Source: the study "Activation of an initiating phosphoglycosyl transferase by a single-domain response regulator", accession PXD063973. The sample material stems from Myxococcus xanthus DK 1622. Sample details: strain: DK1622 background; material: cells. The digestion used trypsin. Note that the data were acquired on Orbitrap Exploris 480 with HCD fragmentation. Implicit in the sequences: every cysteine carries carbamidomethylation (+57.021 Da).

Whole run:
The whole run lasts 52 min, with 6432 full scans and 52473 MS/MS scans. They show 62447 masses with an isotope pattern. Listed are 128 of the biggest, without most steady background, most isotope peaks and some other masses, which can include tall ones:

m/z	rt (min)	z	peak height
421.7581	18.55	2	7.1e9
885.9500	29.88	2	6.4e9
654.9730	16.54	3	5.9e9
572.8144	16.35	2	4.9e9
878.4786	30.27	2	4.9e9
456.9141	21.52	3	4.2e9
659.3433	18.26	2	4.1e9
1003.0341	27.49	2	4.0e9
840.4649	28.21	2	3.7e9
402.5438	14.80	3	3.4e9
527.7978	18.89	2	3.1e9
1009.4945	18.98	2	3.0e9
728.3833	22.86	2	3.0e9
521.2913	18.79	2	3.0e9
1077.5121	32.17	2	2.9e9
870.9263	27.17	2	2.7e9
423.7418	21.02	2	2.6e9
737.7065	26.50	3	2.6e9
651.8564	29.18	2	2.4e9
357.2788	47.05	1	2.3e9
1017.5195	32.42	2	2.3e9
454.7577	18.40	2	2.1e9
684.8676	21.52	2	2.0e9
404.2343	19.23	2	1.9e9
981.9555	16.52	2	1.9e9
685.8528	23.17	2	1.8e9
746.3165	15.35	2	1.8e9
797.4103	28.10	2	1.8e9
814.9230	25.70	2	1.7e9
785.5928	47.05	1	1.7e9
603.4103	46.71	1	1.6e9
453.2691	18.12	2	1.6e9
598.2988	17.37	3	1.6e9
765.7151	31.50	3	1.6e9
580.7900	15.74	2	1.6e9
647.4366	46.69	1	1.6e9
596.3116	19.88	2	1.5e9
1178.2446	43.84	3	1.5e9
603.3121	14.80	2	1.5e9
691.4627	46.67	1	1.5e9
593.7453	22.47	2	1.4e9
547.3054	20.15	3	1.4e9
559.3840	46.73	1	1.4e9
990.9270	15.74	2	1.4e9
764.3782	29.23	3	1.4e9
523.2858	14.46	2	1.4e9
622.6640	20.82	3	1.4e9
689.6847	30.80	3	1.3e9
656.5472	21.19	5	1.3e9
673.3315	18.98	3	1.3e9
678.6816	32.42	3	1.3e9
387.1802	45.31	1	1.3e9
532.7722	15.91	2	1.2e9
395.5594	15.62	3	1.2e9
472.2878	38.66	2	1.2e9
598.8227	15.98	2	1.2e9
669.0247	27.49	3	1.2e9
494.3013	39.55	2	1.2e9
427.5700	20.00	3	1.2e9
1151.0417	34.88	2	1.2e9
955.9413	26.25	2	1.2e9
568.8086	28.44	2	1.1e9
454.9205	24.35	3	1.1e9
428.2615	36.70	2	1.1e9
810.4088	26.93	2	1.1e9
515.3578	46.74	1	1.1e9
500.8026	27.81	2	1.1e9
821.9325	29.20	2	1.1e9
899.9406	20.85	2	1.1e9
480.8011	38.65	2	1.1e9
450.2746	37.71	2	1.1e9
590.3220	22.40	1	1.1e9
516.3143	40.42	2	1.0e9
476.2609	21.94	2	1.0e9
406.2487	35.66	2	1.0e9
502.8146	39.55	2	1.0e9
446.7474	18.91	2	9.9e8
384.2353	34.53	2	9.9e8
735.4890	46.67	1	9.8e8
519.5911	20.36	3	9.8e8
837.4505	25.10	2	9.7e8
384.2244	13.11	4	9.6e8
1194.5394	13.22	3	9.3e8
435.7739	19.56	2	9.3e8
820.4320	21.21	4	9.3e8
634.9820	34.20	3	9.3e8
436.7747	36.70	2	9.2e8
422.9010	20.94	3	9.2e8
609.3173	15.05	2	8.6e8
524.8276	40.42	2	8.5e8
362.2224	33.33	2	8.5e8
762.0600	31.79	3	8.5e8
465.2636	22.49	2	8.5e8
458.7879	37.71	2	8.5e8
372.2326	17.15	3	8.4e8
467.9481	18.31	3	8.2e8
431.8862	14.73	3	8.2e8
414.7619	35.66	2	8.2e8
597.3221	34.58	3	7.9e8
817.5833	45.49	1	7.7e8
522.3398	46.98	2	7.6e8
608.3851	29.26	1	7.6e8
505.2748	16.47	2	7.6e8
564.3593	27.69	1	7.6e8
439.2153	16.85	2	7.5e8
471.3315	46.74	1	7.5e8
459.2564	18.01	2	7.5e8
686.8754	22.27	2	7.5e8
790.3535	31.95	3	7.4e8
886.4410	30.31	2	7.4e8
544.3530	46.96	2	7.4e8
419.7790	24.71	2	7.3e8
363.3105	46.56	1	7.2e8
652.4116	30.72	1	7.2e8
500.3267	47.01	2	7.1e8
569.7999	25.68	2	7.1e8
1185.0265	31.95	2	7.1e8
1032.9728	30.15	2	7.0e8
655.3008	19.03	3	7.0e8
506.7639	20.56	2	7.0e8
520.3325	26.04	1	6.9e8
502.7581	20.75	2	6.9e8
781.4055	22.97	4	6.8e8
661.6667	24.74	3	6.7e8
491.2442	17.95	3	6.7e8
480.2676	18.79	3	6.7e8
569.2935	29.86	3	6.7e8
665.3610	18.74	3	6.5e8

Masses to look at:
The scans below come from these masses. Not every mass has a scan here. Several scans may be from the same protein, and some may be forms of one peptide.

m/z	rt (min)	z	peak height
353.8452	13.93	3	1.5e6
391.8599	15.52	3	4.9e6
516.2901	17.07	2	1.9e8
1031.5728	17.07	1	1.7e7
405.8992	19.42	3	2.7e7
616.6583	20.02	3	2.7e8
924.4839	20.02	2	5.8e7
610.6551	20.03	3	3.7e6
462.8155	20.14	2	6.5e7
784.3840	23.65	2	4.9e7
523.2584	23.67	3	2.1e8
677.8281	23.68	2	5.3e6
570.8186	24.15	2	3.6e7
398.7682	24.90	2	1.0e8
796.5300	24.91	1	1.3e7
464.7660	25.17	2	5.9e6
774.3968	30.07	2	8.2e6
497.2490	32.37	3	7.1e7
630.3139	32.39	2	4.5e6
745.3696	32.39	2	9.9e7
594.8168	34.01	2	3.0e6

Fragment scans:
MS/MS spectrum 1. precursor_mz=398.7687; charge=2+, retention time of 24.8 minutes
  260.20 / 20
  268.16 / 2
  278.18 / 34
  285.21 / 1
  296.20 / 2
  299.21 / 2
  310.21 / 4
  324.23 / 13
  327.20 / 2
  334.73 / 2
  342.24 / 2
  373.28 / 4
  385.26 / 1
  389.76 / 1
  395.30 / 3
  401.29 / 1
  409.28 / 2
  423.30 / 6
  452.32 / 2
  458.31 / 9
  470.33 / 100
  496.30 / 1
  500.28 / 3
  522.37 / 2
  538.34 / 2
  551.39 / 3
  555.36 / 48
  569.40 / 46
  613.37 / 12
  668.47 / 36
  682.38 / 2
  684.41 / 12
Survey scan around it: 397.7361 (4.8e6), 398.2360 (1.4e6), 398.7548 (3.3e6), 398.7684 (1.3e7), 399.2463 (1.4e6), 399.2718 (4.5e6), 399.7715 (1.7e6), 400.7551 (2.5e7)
Peptide: GAVVPLLK
Certainty: 0.99
Ions assigned: 260.20 (y2), 285.21 (y5(2+)), 296.20 (internal VVP), 299.21 (a4), 310.21 (internal VPL), 324.23 (internal PLL), 327.20 (b4), 373.28 (y3), 409.28 (internal VVPL), 423.30 (internal VPLL), 452.32 (y4-H2O), 470.33 (y4), 569.40 (y5), 668.47 (y6)

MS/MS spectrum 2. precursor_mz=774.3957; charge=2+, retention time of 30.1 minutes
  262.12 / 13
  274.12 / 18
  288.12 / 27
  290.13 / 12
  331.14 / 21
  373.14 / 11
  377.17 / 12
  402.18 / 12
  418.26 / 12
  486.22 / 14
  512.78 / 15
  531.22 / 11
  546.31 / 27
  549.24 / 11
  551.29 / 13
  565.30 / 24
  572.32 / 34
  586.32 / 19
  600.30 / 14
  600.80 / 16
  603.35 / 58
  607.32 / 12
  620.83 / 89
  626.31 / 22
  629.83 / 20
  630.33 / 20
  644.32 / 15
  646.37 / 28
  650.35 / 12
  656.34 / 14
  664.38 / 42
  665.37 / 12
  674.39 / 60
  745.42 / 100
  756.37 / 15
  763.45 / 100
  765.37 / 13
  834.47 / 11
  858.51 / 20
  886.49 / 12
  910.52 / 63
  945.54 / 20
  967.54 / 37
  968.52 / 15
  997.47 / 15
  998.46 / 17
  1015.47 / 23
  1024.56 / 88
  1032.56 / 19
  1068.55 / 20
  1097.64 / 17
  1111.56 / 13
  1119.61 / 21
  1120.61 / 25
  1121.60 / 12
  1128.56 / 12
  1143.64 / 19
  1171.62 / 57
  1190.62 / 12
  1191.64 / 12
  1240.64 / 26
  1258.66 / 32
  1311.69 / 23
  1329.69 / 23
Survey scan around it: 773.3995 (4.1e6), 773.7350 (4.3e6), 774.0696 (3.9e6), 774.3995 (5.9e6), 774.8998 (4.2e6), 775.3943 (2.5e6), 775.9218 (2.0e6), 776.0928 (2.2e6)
Peptide: IGAVHSVVFGGFSAEA
Certainty: 0.99
Ions assigned: 262.12 (internal FGG), 288.12 (internal SAE), 290.13 (y3), 377.17 (y4), 512.78 (b11(2+)), 586.32 (b12(2+)), 620.83 (b13-H2O(2+)), 629.83 (b13(2+)), 630.33 (b13(2+) M+1), 646.37 (b7-H2O), 656.34 (b14-H2O(2+)), 664.38 (b7), 763.45 (b8), 910.52 (b9), 967.54 (b10), 1024.56 (b11), 1143.64 (a12), 1171.62 (b12), 1240.64 (b13-H2O), 1258.66 (b13), 1311.69 (b14-H2O), 1329.69 (b14)

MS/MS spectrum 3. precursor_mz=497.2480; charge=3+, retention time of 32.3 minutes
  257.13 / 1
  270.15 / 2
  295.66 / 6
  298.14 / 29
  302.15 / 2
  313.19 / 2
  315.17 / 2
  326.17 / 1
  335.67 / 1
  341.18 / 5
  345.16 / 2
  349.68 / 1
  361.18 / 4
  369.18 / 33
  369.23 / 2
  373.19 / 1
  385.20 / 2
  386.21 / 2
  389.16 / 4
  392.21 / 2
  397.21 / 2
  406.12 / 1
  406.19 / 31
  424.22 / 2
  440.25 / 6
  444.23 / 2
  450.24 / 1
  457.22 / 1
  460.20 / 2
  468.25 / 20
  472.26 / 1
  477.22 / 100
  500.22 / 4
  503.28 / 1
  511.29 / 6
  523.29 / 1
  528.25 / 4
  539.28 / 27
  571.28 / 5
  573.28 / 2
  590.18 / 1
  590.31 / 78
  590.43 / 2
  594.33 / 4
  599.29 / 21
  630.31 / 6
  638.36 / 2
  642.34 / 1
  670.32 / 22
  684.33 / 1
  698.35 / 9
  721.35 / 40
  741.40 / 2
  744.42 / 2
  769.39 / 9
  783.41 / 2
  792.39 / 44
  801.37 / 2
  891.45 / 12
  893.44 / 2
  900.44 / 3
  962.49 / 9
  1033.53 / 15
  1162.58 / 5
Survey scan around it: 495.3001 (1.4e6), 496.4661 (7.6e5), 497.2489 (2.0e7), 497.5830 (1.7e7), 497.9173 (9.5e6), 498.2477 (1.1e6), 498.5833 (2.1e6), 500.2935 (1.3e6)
Peptide: MVPEAAVAMLACAR
Certainty: 0.99
Ions assigned: 295.66 (y5(2+)), 298.14 (internal PEA), 302.15 (internal VAM), 313.19 (internal AAVA), 326.17 (internal VPE), 345.16 (internal LAC), 361.18 (y6(2+)), 369.18 (internal PEAA), 373.19 (internal AVAM), 389.16 (y3-NH3), 397.21 (internal VPEA), 406.19 (y3), 460.20 (y4-NH3), 468.25 (internal PEAAV), 477.22 (y4), 528.25 (b5), 539.28 (internal PEAAVA), 573.28 (y5-NH3), 590.31 (y5), 599.29 (b6), 630.31 (y12(2+)), 698.35 (b7), 721.35 (y6), 741.40 (a8), 769.39 (b8), 792.39 (y7), 891.45 (y8), 900.44 (b9), 962.49 (y9), 1033.53 (y10), 1162.58 (y11)

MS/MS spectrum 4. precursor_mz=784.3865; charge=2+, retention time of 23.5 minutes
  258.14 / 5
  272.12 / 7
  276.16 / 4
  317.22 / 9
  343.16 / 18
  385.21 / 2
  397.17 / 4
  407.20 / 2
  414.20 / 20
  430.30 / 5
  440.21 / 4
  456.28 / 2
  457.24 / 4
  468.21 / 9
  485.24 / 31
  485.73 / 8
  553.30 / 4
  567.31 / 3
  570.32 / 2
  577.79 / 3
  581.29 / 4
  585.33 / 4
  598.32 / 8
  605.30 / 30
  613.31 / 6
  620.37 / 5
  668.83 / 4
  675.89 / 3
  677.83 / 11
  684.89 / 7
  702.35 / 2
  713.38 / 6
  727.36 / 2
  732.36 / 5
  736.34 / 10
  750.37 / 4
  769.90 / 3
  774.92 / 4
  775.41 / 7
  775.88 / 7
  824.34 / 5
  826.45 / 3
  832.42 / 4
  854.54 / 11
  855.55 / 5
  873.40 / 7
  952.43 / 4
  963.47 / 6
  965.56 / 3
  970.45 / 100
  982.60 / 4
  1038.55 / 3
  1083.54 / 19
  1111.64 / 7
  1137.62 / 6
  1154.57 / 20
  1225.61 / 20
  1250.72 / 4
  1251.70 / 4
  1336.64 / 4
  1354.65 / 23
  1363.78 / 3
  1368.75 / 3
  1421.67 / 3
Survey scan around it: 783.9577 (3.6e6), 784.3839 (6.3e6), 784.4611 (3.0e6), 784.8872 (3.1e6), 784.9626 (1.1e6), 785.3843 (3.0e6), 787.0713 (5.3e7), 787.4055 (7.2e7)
Peptide: NVEAALPHMPTMEK
Certainty: 0.99
Ions assigned: 258.14 (y2-H2O), 272.12 (internal EAA), 276.16 (y2), 343.16 (b3), 385.21 (internal EAAL), 397.17 (b4-NH3), 407.20 (y3), 414.20 (b4), 457.24 (a5), 468.21 (b5-NH3), 485.24 (b5), 485.73 (y8(2+)), 570.32 (a6), 577.79 (y10(2+)), 581.29 (b11(2+)), 598.32 (b6), 605.30 (y5), 613.31 (y11(2+)), 668.83 (y12-H2O(2+)), 677.83 (y12(2+)), 727.36 (y13(2+)), 736.34 (y6), 873.40 (y7), 952.43 (y8-H2O), 963.47 (b9), 970.45 (y8), 1083.54 (y9), 1154.57 (y10), 1225.61 (y11), 1336.64 (y12-H2O), 1354.65 (y12)
Likely interfering peptide: VVEKEQPDLVILGK [z=2] - 317.22 (y3), 430.30 (y4), 456.28 (b4), 585.33 (b5), 713.38 (b6), 854.54 (y8), 982.60 (y9), 1038.55 (b9), 1111.64 (y10), 1137.62 (b10), 1363.78 (b12)

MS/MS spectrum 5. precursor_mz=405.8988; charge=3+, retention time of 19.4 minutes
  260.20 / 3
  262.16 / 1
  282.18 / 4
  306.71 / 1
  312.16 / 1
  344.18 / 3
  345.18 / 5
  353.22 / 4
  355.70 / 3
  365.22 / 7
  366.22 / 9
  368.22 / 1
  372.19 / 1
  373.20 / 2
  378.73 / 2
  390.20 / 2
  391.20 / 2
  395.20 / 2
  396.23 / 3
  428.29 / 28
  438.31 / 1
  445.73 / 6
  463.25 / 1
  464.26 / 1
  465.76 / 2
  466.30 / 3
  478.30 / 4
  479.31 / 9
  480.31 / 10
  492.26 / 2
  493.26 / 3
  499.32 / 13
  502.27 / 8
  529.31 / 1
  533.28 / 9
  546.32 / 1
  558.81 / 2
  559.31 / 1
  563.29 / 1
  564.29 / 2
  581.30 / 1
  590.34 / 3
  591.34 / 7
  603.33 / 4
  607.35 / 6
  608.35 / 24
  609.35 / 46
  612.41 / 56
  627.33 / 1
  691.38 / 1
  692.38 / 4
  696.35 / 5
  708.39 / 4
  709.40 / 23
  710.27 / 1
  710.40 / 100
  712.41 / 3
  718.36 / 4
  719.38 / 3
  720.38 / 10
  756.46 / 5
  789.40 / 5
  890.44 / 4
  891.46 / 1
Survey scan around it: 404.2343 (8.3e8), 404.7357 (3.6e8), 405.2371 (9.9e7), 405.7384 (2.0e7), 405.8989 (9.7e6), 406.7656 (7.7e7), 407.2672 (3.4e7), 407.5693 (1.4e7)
Peptide: VLLTADGGWRK
Certainty: 0.90
Ions assigned: 395.20 (y7(2+)), 445.73 (y8(2+)), 480.31 (b5-H2O), 493.26 (y9-H2O(2+)), 502.27 (y9(2+)), 546.32 (y4), 558.81 (y10(2+)), 603.33 (y5), 608.35 (p(2+)), 709.40 (b8-H2O), 718.36 (y6), 789.40 (y7), 890.44 (y8)

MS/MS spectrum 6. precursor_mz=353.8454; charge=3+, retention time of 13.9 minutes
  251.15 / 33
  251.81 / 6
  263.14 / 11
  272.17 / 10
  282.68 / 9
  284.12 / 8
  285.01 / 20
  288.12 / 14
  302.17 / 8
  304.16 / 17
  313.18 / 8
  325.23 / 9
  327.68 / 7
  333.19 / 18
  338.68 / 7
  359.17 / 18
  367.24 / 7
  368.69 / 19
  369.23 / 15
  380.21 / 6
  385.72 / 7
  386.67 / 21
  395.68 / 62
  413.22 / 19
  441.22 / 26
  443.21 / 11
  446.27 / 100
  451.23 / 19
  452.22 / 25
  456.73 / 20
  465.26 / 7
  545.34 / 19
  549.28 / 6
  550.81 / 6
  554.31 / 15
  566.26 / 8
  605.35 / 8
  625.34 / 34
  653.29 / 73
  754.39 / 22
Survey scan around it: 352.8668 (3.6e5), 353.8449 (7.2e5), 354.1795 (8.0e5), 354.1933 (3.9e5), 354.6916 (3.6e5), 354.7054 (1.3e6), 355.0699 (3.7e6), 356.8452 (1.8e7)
Peptide: FSAEALHER
Certainty: 0.99
Ions assigned: 288.12 (internal SAE), 304.16 (y2), 313.18 (y5(2+)), 368.69 (y6-H2O(2+)), 413.22 (y7(2+)), 441.22 (y3), 443.21 (b8(2+)), 451.23 (internal EALH), 456.73 (y8(2+)), 554.31 (y4), 625.34 (y5), 754.39 (y6)

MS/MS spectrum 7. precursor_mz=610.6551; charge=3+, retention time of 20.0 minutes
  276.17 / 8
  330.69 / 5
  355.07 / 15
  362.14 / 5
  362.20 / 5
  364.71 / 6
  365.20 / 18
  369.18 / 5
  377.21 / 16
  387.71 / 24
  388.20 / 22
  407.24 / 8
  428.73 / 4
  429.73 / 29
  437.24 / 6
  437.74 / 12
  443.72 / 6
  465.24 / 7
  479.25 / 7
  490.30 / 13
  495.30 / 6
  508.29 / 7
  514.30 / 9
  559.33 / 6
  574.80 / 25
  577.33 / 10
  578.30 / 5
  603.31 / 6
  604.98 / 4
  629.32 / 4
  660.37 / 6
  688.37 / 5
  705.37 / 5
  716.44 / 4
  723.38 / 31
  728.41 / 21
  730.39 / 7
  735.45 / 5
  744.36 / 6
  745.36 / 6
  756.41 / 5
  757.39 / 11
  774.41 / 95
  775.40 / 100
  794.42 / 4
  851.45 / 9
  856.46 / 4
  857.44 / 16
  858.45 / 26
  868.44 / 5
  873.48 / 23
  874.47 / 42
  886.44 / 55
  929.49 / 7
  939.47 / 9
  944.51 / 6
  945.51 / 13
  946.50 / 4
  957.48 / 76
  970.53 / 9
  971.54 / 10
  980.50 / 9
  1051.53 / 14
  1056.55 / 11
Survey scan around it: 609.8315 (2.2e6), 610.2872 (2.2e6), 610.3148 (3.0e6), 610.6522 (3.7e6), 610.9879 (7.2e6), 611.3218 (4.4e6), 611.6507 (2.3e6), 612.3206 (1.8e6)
Peptide: GVLHTTGGYAVNT[Dehydrated]SLTTR
Certainty: 0.80
Lower-ranked matches: GVLHTTGGYAVNTS[Dehydrated]LTTR (0.10)
Ions assigned for the leading candidate: 276.17 (y2), 330.69 (y6(2+)), 377.21 (y3), 387.71 (y7(2+)), 407.24 (b4), 428.73 (y8-NH3(2+)), 437.24 (y8(2+)), 443.72 (b9(2+)), 479.25 (b10(2+)), 490.30 (y4), 508.29 (b5), 577.33 (y5), 604.98 (p-NH3(3+)), 660.37 (y6), 705.37 (b8-H2O), 723.38 (b8), 756.41 (y7-H2O), 757.39 (y7-NH3), 774.41 (y7), 858.45 (a9), 873.48 (y8), 886.44 (b9), 929.49 (a10), 939.47 (b10-H2O), 944.51 (y9), 957.48 (b10), 1056.55 (b11)

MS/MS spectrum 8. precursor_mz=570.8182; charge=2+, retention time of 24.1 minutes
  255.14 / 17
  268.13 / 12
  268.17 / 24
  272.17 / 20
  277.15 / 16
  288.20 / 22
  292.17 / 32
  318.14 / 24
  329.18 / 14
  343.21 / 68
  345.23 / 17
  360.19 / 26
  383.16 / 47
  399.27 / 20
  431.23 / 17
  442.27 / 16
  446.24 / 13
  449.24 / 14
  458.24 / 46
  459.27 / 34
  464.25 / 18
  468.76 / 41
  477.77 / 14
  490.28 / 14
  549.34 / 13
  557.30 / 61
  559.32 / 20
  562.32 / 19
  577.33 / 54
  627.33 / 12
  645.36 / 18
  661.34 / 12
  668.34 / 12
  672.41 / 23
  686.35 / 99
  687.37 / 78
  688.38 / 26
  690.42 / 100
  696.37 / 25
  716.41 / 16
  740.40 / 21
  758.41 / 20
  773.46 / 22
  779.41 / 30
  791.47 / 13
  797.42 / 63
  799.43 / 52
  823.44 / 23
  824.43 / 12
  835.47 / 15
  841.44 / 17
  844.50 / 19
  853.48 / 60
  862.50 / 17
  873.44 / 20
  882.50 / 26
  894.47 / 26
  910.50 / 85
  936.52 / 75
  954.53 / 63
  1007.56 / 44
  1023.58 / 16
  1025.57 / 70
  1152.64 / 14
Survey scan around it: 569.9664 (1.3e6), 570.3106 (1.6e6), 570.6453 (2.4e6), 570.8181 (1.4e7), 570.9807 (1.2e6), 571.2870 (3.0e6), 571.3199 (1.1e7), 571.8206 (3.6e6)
Peptide: YKATILYTAP
Certainty: 0.99
Ions assigned: 292.17 (b2), 446.24 (b4-H2O), 449.24 (internal LYTA), 464.25 (b4), 468.76 (b8-H2O(2+)), 477.77 (b8(2+)), 549.34 (a5), 559.32 (b5-H2O), 577.33 (b5), 672.41 (b6-H2O), 690.42 (b6), 835.47 (b7-H2O), 853.48 (b7), 936.52 (b8-H2O), 954.53 (b8), 1007.56 (b9-H2O), 1025.57 (b9)

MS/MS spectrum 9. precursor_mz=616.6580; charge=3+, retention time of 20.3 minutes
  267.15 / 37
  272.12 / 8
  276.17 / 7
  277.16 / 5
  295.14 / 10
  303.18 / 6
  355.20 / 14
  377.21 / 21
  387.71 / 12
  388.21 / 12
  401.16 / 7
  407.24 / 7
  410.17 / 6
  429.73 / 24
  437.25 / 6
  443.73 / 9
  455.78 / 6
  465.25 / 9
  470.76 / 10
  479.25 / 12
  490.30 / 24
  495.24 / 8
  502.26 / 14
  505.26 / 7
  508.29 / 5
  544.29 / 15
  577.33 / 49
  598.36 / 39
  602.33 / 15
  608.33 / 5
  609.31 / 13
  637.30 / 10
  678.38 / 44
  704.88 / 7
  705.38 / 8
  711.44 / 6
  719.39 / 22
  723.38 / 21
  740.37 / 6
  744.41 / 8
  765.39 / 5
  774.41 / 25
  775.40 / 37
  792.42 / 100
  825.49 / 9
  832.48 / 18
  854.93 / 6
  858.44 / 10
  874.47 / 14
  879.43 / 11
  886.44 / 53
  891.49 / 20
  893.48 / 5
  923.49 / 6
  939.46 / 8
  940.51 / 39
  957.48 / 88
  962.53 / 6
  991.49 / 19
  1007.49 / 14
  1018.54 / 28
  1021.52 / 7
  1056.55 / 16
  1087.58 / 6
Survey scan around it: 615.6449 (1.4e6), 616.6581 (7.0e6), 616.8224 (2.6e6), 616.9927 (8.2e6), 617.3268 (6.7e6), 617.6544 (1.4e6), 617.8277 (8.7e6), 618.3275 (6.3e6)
Peptide: GVLHTTGGYAVNTSLTTR
Certainty: 0.99
Ions assigned: 276.17 (y2), 377.21 (y3), 387.71 (y7-H2O(2+)), 407.24 (b4), 437.25 (y8-H2O(2+)), 443.73 (b9(2+)), 479.25 (b10(2+)), 490.30 (y4), 508.29 (b5), 577.33 (y5), 678.38 (y6), 723.38 (b8), 774.41 (y7-H2O), 775.40 (y7-NH3), 792.42 (y7), 858.44 (a9), 874.47 (y8-NH3), 886.44 (b9), 891.49 (y8), 939.46 (b10-H2O), 957.48 (b10), 962.53 (y9), 1056.55 (b11)

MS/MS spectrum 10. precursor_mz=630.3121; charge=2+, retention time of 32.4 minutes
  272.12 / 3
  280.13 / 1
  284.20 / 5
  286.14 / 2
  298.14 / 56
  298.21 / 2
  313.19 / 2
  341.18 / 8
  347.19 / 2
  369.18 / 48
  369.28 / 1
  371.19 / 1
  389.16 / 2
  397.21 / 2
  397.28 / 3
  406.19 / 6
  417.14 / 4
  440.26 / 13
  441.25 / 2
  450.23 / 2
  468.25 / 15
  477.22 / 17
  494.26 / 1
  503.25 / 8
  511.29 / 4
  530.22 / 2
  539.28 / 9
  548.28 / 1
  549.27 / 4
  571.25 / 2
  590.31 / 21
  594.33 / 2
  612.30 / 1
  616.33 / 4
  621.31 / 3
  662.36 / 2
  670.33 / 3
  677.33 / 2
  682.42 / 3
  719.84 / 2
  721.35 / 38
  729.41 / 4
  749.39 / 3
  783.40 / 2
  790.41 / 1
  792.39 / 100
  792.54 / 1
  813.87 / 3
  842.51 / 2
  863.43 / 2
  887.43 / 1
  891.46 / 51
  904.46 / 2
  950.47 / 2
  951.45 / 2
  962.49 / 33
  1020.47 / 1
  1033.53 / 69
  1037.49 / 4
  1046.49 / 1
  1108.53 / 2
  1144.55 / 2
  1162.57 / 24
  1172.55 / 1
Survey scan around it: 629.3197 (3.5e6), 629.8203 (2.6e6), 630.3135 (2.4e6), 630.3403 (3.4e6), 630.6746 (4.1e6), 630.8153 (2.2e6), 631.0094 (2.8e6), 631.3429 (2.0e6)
Against scan 3, the neutral mass is about 230.11 Da lighter. The two peak together, so the shorter may have broken off the longer in the ion source. Shared peaks include scan 3's y4, y5, y6, y7, y8, y9, y10 and y11. Moved by the same mass: that scan's b5 to 298.14 (b3 here), b6 to 369.18 (b4 here), b7 to 468.25 (b5 here), b8 to 539.28 (b6 here), b9 to 670.33 (b7 here).
Peptide: PEAAVAMLACAR
Certainty: 0.99
Ions assigned: 272.12 (internal EAA), 280.13 (b3-H2O), 298.14 (b3), 313.19 (internal AAVA), 341.18 (a4), 369.18 (b4), 371.19 (internal EAAV), 389.16 (y3-NH3), 406.19 (y3), 450.23 (b5-H2O), 468.25 (b5), 477.22 (y4), 511.29 (a6), 539.28 (b6), 590.31 (y5), 621.31 (p-H2O(2+)), 670.33 (b7), 721.35 (y6), 783.40 (b8), 792.39 (y7), 891.46 (y8), 962.49 (y9), 1033.53 (y10), 1144.55 (y11-H2O), 1162.57 (y11)

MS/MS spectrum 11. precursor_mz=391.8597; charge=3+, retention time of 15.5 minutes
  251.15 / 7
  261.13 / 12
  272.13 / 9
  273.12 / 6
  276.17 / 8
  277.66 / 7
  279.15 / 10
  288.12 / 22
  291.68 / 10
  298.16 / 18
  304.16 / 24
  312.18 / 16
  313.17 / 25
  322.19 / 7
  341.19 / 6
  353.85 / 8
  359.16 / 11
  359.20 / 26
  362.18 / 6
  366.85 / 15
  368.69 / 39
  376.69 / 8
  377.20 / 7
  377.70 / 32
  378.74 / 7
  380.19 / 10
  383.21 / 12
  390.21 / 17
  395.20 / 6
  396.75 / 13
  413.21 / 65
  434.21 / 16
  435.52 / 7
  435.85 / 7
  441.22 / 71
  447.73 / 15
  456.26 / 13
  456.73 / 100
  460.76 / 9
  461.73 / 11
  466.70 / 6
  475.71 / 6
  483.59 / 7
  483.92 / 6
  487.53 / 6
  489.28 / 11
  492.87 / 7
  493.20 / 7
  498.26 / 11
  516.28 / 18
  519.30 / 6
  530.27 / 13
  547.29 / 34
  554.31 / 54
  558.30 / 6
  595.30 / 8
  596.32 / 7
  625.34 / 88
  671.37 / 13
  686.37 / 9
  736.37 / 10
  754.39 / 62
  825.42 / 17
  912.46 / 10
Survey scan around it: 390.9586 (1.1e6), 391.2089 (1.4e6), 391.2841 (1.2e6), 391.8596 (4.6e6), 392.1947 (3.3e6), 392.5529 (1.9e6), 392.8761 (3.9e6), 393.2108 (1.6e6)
Compared with scan 6, the neutral mass is about 114.04 Da heavier. Recurring here: scan 6's y2, y3, y4, y5, y5(2+), y6, y7(2+) and y8(2+).
Peptide: GGFSAEALHER
Certainty: 0.99
Ions assigned: 251.15 (internal LH), 272.13 (internal AEA), 277.66 (y4(2+)), 288.12 (internal SAE), 304.16 (y2), 313.17 (y5(2+)), 322.19 (internal ALH), 353.85 (y9(3+)), 359.16 (internal SAEA), 362.18 (internal LHE-H2O), 368.69 (y6-H2O(2+)), 377.70 (y6(2+)), 380.19 (internal LHE), 413.21 (y7(2+)), 441.22 (y3), 447.73 (y8-H2O(2+)), 456.73 (y8(2+)), 530.27 (y9(2+)), 554.31 (y4), 625.34 (y5), 736.37 (y6-H2O), 754.39 (y6), 825.42 (y7), 912.46 (y8)

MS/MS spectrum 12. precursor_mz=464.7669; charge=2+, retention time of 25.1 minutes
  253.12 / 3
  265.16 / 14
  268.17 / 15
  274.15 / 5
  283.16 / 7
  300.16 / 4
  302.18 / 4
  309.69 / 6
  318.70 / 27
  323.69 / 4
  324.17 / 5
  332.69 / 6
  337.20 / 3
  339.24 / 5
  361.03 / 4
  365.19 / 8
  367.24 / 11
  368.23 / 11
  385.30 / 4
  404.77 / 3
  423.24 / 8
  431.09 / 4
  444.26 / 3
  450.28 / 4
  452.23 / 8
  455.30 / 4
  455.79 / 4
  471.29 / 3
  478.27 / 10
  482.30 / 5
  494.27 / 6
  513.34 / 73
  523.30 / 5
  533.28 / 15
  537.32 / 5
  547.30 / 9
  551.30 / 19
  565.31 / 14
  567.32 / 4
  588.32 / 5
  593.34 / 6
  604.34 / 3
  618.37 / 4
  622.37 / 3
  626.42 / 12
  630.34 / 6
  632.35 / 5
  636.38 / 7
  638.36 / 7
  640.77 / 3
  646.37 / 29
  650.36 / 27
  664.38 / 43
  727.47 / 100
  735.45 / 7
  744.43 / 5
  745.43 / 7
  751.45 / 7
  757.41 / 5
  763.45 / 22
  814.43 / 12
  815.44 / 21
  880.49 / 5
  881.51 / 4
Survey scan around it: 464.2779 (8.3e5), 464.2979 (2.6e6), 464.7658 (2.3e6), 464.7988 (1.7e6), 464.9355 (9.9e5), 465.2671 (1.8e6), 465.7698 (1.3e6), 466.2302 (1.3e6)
Peptide: IGAVHSVVF
Certainty: 0.99
Ions assigned: 265.16 (y2), 274.15 (b6-H2O(2+)), 283.16 (b6(2+)), 323.69 (b7-H2O(2+)), 324.17 (internal VHS), 332.69 (b7(2+)), 365.19 (internal GAVH), 423.24 (internal VHSV), 450.28 (a5), 478.27 (b5), 547.30 (b6-H2O), 565.31 (b6), 588.32 (y5), 636.38 (a7), 646.37 (b7-H2O), 664.38 (b7), 735.45 (a8), 745.43 (b8-H2O), 763.45 (b8), 815.44 (y8)

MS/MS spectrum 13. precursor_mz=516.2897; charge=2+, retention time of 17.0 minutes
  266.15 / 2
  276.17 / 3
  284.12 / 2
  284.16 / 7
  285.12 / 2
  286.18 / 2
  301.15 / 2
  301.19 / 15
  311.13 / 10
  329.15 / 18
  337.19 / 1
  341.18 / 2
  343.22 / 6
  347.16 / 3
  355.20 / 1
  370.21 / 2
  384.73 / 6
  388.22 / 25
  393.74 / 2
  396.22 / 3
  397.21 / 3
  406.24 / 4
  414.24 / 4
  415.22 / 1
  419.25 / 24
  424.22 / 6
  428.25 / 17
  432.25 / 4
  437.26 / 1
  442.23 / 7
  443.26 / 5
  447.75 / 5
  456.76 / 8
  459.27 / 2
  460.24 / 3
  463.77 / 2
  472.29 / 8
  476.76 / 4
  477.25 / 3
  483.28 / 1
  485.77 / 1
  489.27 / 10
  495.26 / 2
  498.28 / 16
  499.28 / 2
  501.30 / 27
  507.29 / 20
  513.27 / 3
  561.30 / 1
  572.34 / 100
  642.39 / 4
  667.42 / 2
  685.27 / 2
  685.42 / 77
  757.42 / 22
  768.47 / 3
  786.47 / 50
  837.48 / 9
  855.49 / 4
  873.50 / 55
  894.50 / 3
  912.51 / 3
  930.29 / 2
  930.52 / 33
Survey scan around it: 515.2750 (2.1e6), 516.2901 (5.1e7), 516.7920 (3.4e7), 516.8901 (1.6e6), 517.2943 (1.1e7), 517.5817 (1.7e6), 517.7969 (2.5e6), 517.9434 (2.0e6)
Peptide: TGSTLALSGPK
Certainty: 0.99
Ions assigned: 284.16 (y3-NH3), 286.18 (internal TLA), 301.19 (y3), 329.15 (b4-H2O), 343.22 (y7(2+)), 347.16 (b4), 355.20 (internal LSGP), 370.21 (y4-H2O), 384.73 (y8-H2O(2+)), 388.22 (y4), 393.74 (y8(2+)), 428.25 (y9-H2O(2+)), 432.25 (a5), 437.26 (y9(2+)), 442.23 (b5-H2O), 456.76 (y10-H2O(2+)), 460.24 (b5), 501.30 (y5), 507.29 (p-H2O(2+)), 513.27 (b6-H2O), 572.34 (y6), 667.42 (y7-H2O), 685.42 (y7), 768.47 (y8-H2O), 786.47 (y8), 855.49 (y9-H2O), 873.50 (y9), 912.51 (y10-H2O), 930.52 (y10)

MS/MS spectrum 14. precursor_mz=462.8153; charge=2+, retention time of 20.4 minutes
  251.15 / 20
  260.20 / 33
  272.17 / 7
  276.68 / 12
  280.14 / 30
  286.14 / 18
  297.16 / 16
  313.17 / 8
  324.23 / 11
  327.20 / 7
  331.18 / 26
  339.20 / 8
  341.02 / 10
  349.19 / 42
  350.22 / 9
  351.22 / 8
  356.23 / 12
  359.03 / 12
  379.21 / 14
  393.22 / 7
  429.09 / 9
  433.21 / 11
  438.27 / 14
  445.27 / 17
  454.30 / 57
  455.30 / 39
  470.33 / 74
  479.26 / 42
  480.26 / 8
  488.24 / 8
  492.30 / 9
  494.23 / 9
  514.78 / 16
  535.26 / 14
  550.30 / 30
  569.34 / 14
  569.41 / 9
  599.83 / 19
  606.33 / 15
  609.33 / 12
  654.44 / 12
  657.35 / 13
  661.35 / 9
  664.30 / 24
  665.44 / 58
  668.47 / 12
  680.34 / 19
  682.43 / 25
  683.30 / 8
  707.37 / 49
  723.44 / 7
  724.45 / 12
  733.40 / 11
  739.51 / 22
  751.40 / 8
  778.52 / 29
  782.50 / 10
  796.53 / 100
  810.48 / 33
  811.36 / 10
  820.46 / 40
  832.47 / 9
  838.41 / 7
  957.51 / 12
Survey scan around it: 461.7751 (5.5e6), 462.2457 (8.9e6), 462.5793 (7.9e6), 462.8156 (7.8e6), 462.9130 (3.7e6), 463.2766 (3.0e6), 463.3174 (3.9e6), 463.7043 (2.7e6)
Against scan 1, the neutral mass is about 128.09 Da heavier. Recurring here: that scan's y2, y4 and y6. Moved by the same mass: scan 1's b4 to 455.30 (b5 here).
Peptide: KGAVVPLLK
Certainty: 0.99
Ions assigned: 260.20 (y2), 276.68 (b6(2+)), 324.23 (internal PLL), 327.20 (internal GAVV), 339.20 (b4-NH3), 356.23 (b4), 438.27 (b5-NH3), 454.30 (p-NH3(2+)), 455.30 (b5), 470.33 (y4), 665.44 (b7), 668.47 (y6), 739.51 (y7), 778.52 (b8), 796.53 (y8)

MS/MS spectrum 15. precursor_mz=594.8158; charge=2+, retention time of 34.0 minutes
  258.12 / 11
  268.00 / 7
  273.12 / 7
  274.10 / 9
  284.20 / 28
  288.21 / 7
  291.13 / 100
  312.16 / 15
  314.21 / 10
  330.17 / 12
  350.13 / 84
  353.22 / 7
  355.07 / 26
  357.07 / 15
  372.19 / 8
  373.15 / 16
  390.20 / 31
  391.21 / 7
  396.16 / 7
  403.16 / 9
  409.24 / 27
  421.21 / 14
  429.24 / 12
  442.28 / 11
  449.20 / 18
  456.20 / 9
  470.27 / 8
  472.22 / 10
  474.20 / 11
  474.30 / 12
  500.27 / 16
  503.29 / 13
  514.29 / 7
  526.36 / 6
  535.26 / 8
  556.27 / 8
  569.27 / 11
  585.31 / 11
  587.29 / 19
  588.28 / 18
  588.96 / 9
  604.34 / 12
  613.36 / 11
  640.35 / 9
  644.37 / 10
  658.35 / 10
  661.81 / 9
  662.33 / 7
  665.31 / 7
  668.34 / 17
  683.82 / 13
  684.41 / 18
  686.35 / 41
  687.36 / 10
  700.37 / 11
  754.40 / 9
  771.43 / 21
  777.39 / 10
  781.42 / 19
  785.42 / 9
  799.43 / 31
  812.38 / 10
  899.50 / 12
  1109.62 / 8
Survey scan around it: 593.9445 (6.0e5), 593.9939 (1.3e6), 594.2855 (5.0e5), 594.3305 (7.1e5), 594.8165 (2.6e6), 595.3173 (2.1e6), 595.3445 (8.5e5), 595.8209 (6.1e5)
Peptide: LVAWDTLVSGQ
Certainty: 0.99
Ions assigned: 273.12 (y3-H2O), 274.10 (y3-NH3), 284.20 (b3), 291.13 (y3), 312.16 (internal DTL-H2O), 314.21 (internal TLV), 330.17 (internal DTL), 372.19 (y4-H2O), 373.15 (internal AWD), 390.20 (y4), 403.16 (internal WDT), 442.28 (a4), 470.27 (b4), 474.20 (internal AWDT), 503.29 (y5), 585.31 (b5), 668.34 (b6-H2O), 686.35 (b6), 781.42 (b7-H2O), 799.43 (b7)

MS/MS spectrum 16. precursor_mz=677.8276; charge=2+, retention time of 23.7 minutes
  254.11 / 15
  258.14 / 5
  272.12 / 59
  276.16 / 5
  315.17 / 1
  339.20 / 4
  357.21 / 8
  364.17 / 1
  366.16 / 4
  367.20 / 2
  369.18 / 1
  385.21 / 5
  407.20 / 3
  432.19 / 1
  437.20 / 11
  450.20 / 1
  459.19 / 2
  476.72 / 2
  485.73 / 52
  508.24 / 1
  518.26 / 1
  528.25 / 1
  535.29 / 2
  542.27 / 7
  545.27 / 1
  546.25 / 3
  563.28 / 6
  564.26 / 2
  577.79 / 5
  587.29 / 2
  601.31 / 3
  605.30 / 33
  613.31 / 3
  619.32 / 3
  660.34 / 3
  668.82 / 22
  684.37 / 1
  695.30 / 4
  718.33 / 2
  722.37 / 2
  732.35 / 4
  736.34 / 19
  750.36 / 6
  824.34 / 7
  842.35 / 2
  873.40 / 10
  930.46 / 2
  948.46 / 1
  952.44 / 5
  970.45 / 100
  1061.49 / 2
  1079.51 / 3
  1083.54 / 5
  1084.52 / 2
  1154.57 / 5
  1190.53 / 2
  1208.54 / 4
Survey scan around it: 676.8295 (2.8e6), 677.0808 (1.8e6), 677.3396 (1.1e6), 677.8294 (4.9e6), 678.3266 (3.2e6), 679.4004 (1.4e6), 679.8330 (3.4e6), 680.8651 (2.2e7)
Compared with scan 4, the neutral mass is about 213.12 Da lighter. The peaks in common include scan 4's y6, y7, y8, y8(2+), y9, y10, y10(2+) and y11(2+). Shifted by that mass: scan 4's b5 to 272.12 (b3 here), b6 to 385.21 (b4 here), b9 to 750.36 (b7 here).
Peptide: EAALPHMPTMEK
Certainty: 0.99
Ions assigned: 254.11 (b3-H2O), 258.14 (y2-H2O), 272.12 (b3), 276.16 (y2), 357.21 (a4), 366.16 (internal PHM), 367.20 (b4-H2O), 385.21 (b4), 407.20 (y3), 437.20 (y7(2+)), 459.19 (internal PTME), 476.72 (y8-H2O(2+)), 485.73 (y8(2+)), 508.24 (y4), 542.27 (y9(2+)), 564.26 (internal PHMPT), 577.79 (y10(2+)), 587.29 (y5-H2O), 601.31 (b6-H2O), 605.30 (y5), 613.31 (y11(2+)), 619.32 (b6), 668.82 (p-H2O(2+)), 695.30 (internal PHMPTM), 718.33 (y6-H2O), 722.37 (a7), 732.35 (b7-H2O), 736.34 (y6), 750.36 (b7), 873.40 (y7), 930.46 (b9-H2O), 948.46 (b9), 952.44 (y8-H2O), 970.45 (y8), 1061.49 (b10-H2O), 1079.51 (b10), 1083.54 (y9), 1154.57 (y10), 1190.53 (b11-H2O), 1208.54 (b11)

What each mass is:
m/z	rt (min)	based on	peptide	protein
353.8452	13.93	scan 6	FSAEALHER	acsA
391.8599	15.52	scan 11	GGFSAEALHER	acsA
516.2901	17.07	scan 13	TGSTLALSGPK	acsA
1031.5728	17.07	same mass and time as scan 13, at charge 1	TGSTLALSGPK	acsA
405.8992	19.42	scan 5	VLLTADGGWRK	acsA
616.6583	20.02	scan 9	GVLHTTGGYAVNTSLTTR	acsA
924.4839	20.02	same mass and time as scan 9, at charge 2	GVLHTTGGYAVNTSLTTR	acsA
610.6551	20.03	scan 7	GVLHTTGGYAVNT[Dehydrated]SLTTR (site uncertain)	acsA
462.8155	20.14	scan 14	KGAVVPLLK	acsA
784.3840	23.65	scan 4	NVEAALPHMPTMEK	acsA
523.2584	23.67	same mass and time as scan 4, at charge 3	NVEAALPHMPTMEK	acsA
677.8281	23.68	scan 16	EAALPHMPTMEK	acsA
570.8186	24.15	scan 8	YKATILYTAP	acsA
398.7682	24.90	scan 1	GAVVPLLK	acsA
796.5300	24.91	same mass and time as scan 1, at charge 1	GAVVPLLK	acsA
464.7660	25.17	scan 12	IGAVHSVVF	acsA
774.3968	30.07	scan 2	IGAVHSVVFGGFSAEA	acsA
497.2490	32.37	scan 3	MVPEAAVAMLACAR	acsA
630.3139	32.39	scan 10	PEAAVAMLACAR	acsA
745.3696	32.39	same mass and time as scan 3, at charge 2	MVPEAAVAMLACAR	acsA
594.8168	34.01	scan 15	LVAWDTLVSGQ	acsA

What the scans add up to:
- Scans 1, 2, 3, 4, 5, 6, 7, 8, 9, 10, 11, 12, 13, 14, 15 and 16: 15 peptides of Acetyl-coenzyme A synthetase (acsA, Q1D984). These scans cover residues 156-189, 197-229, 236-257, 286-303 and 362-371 of its 658 residues.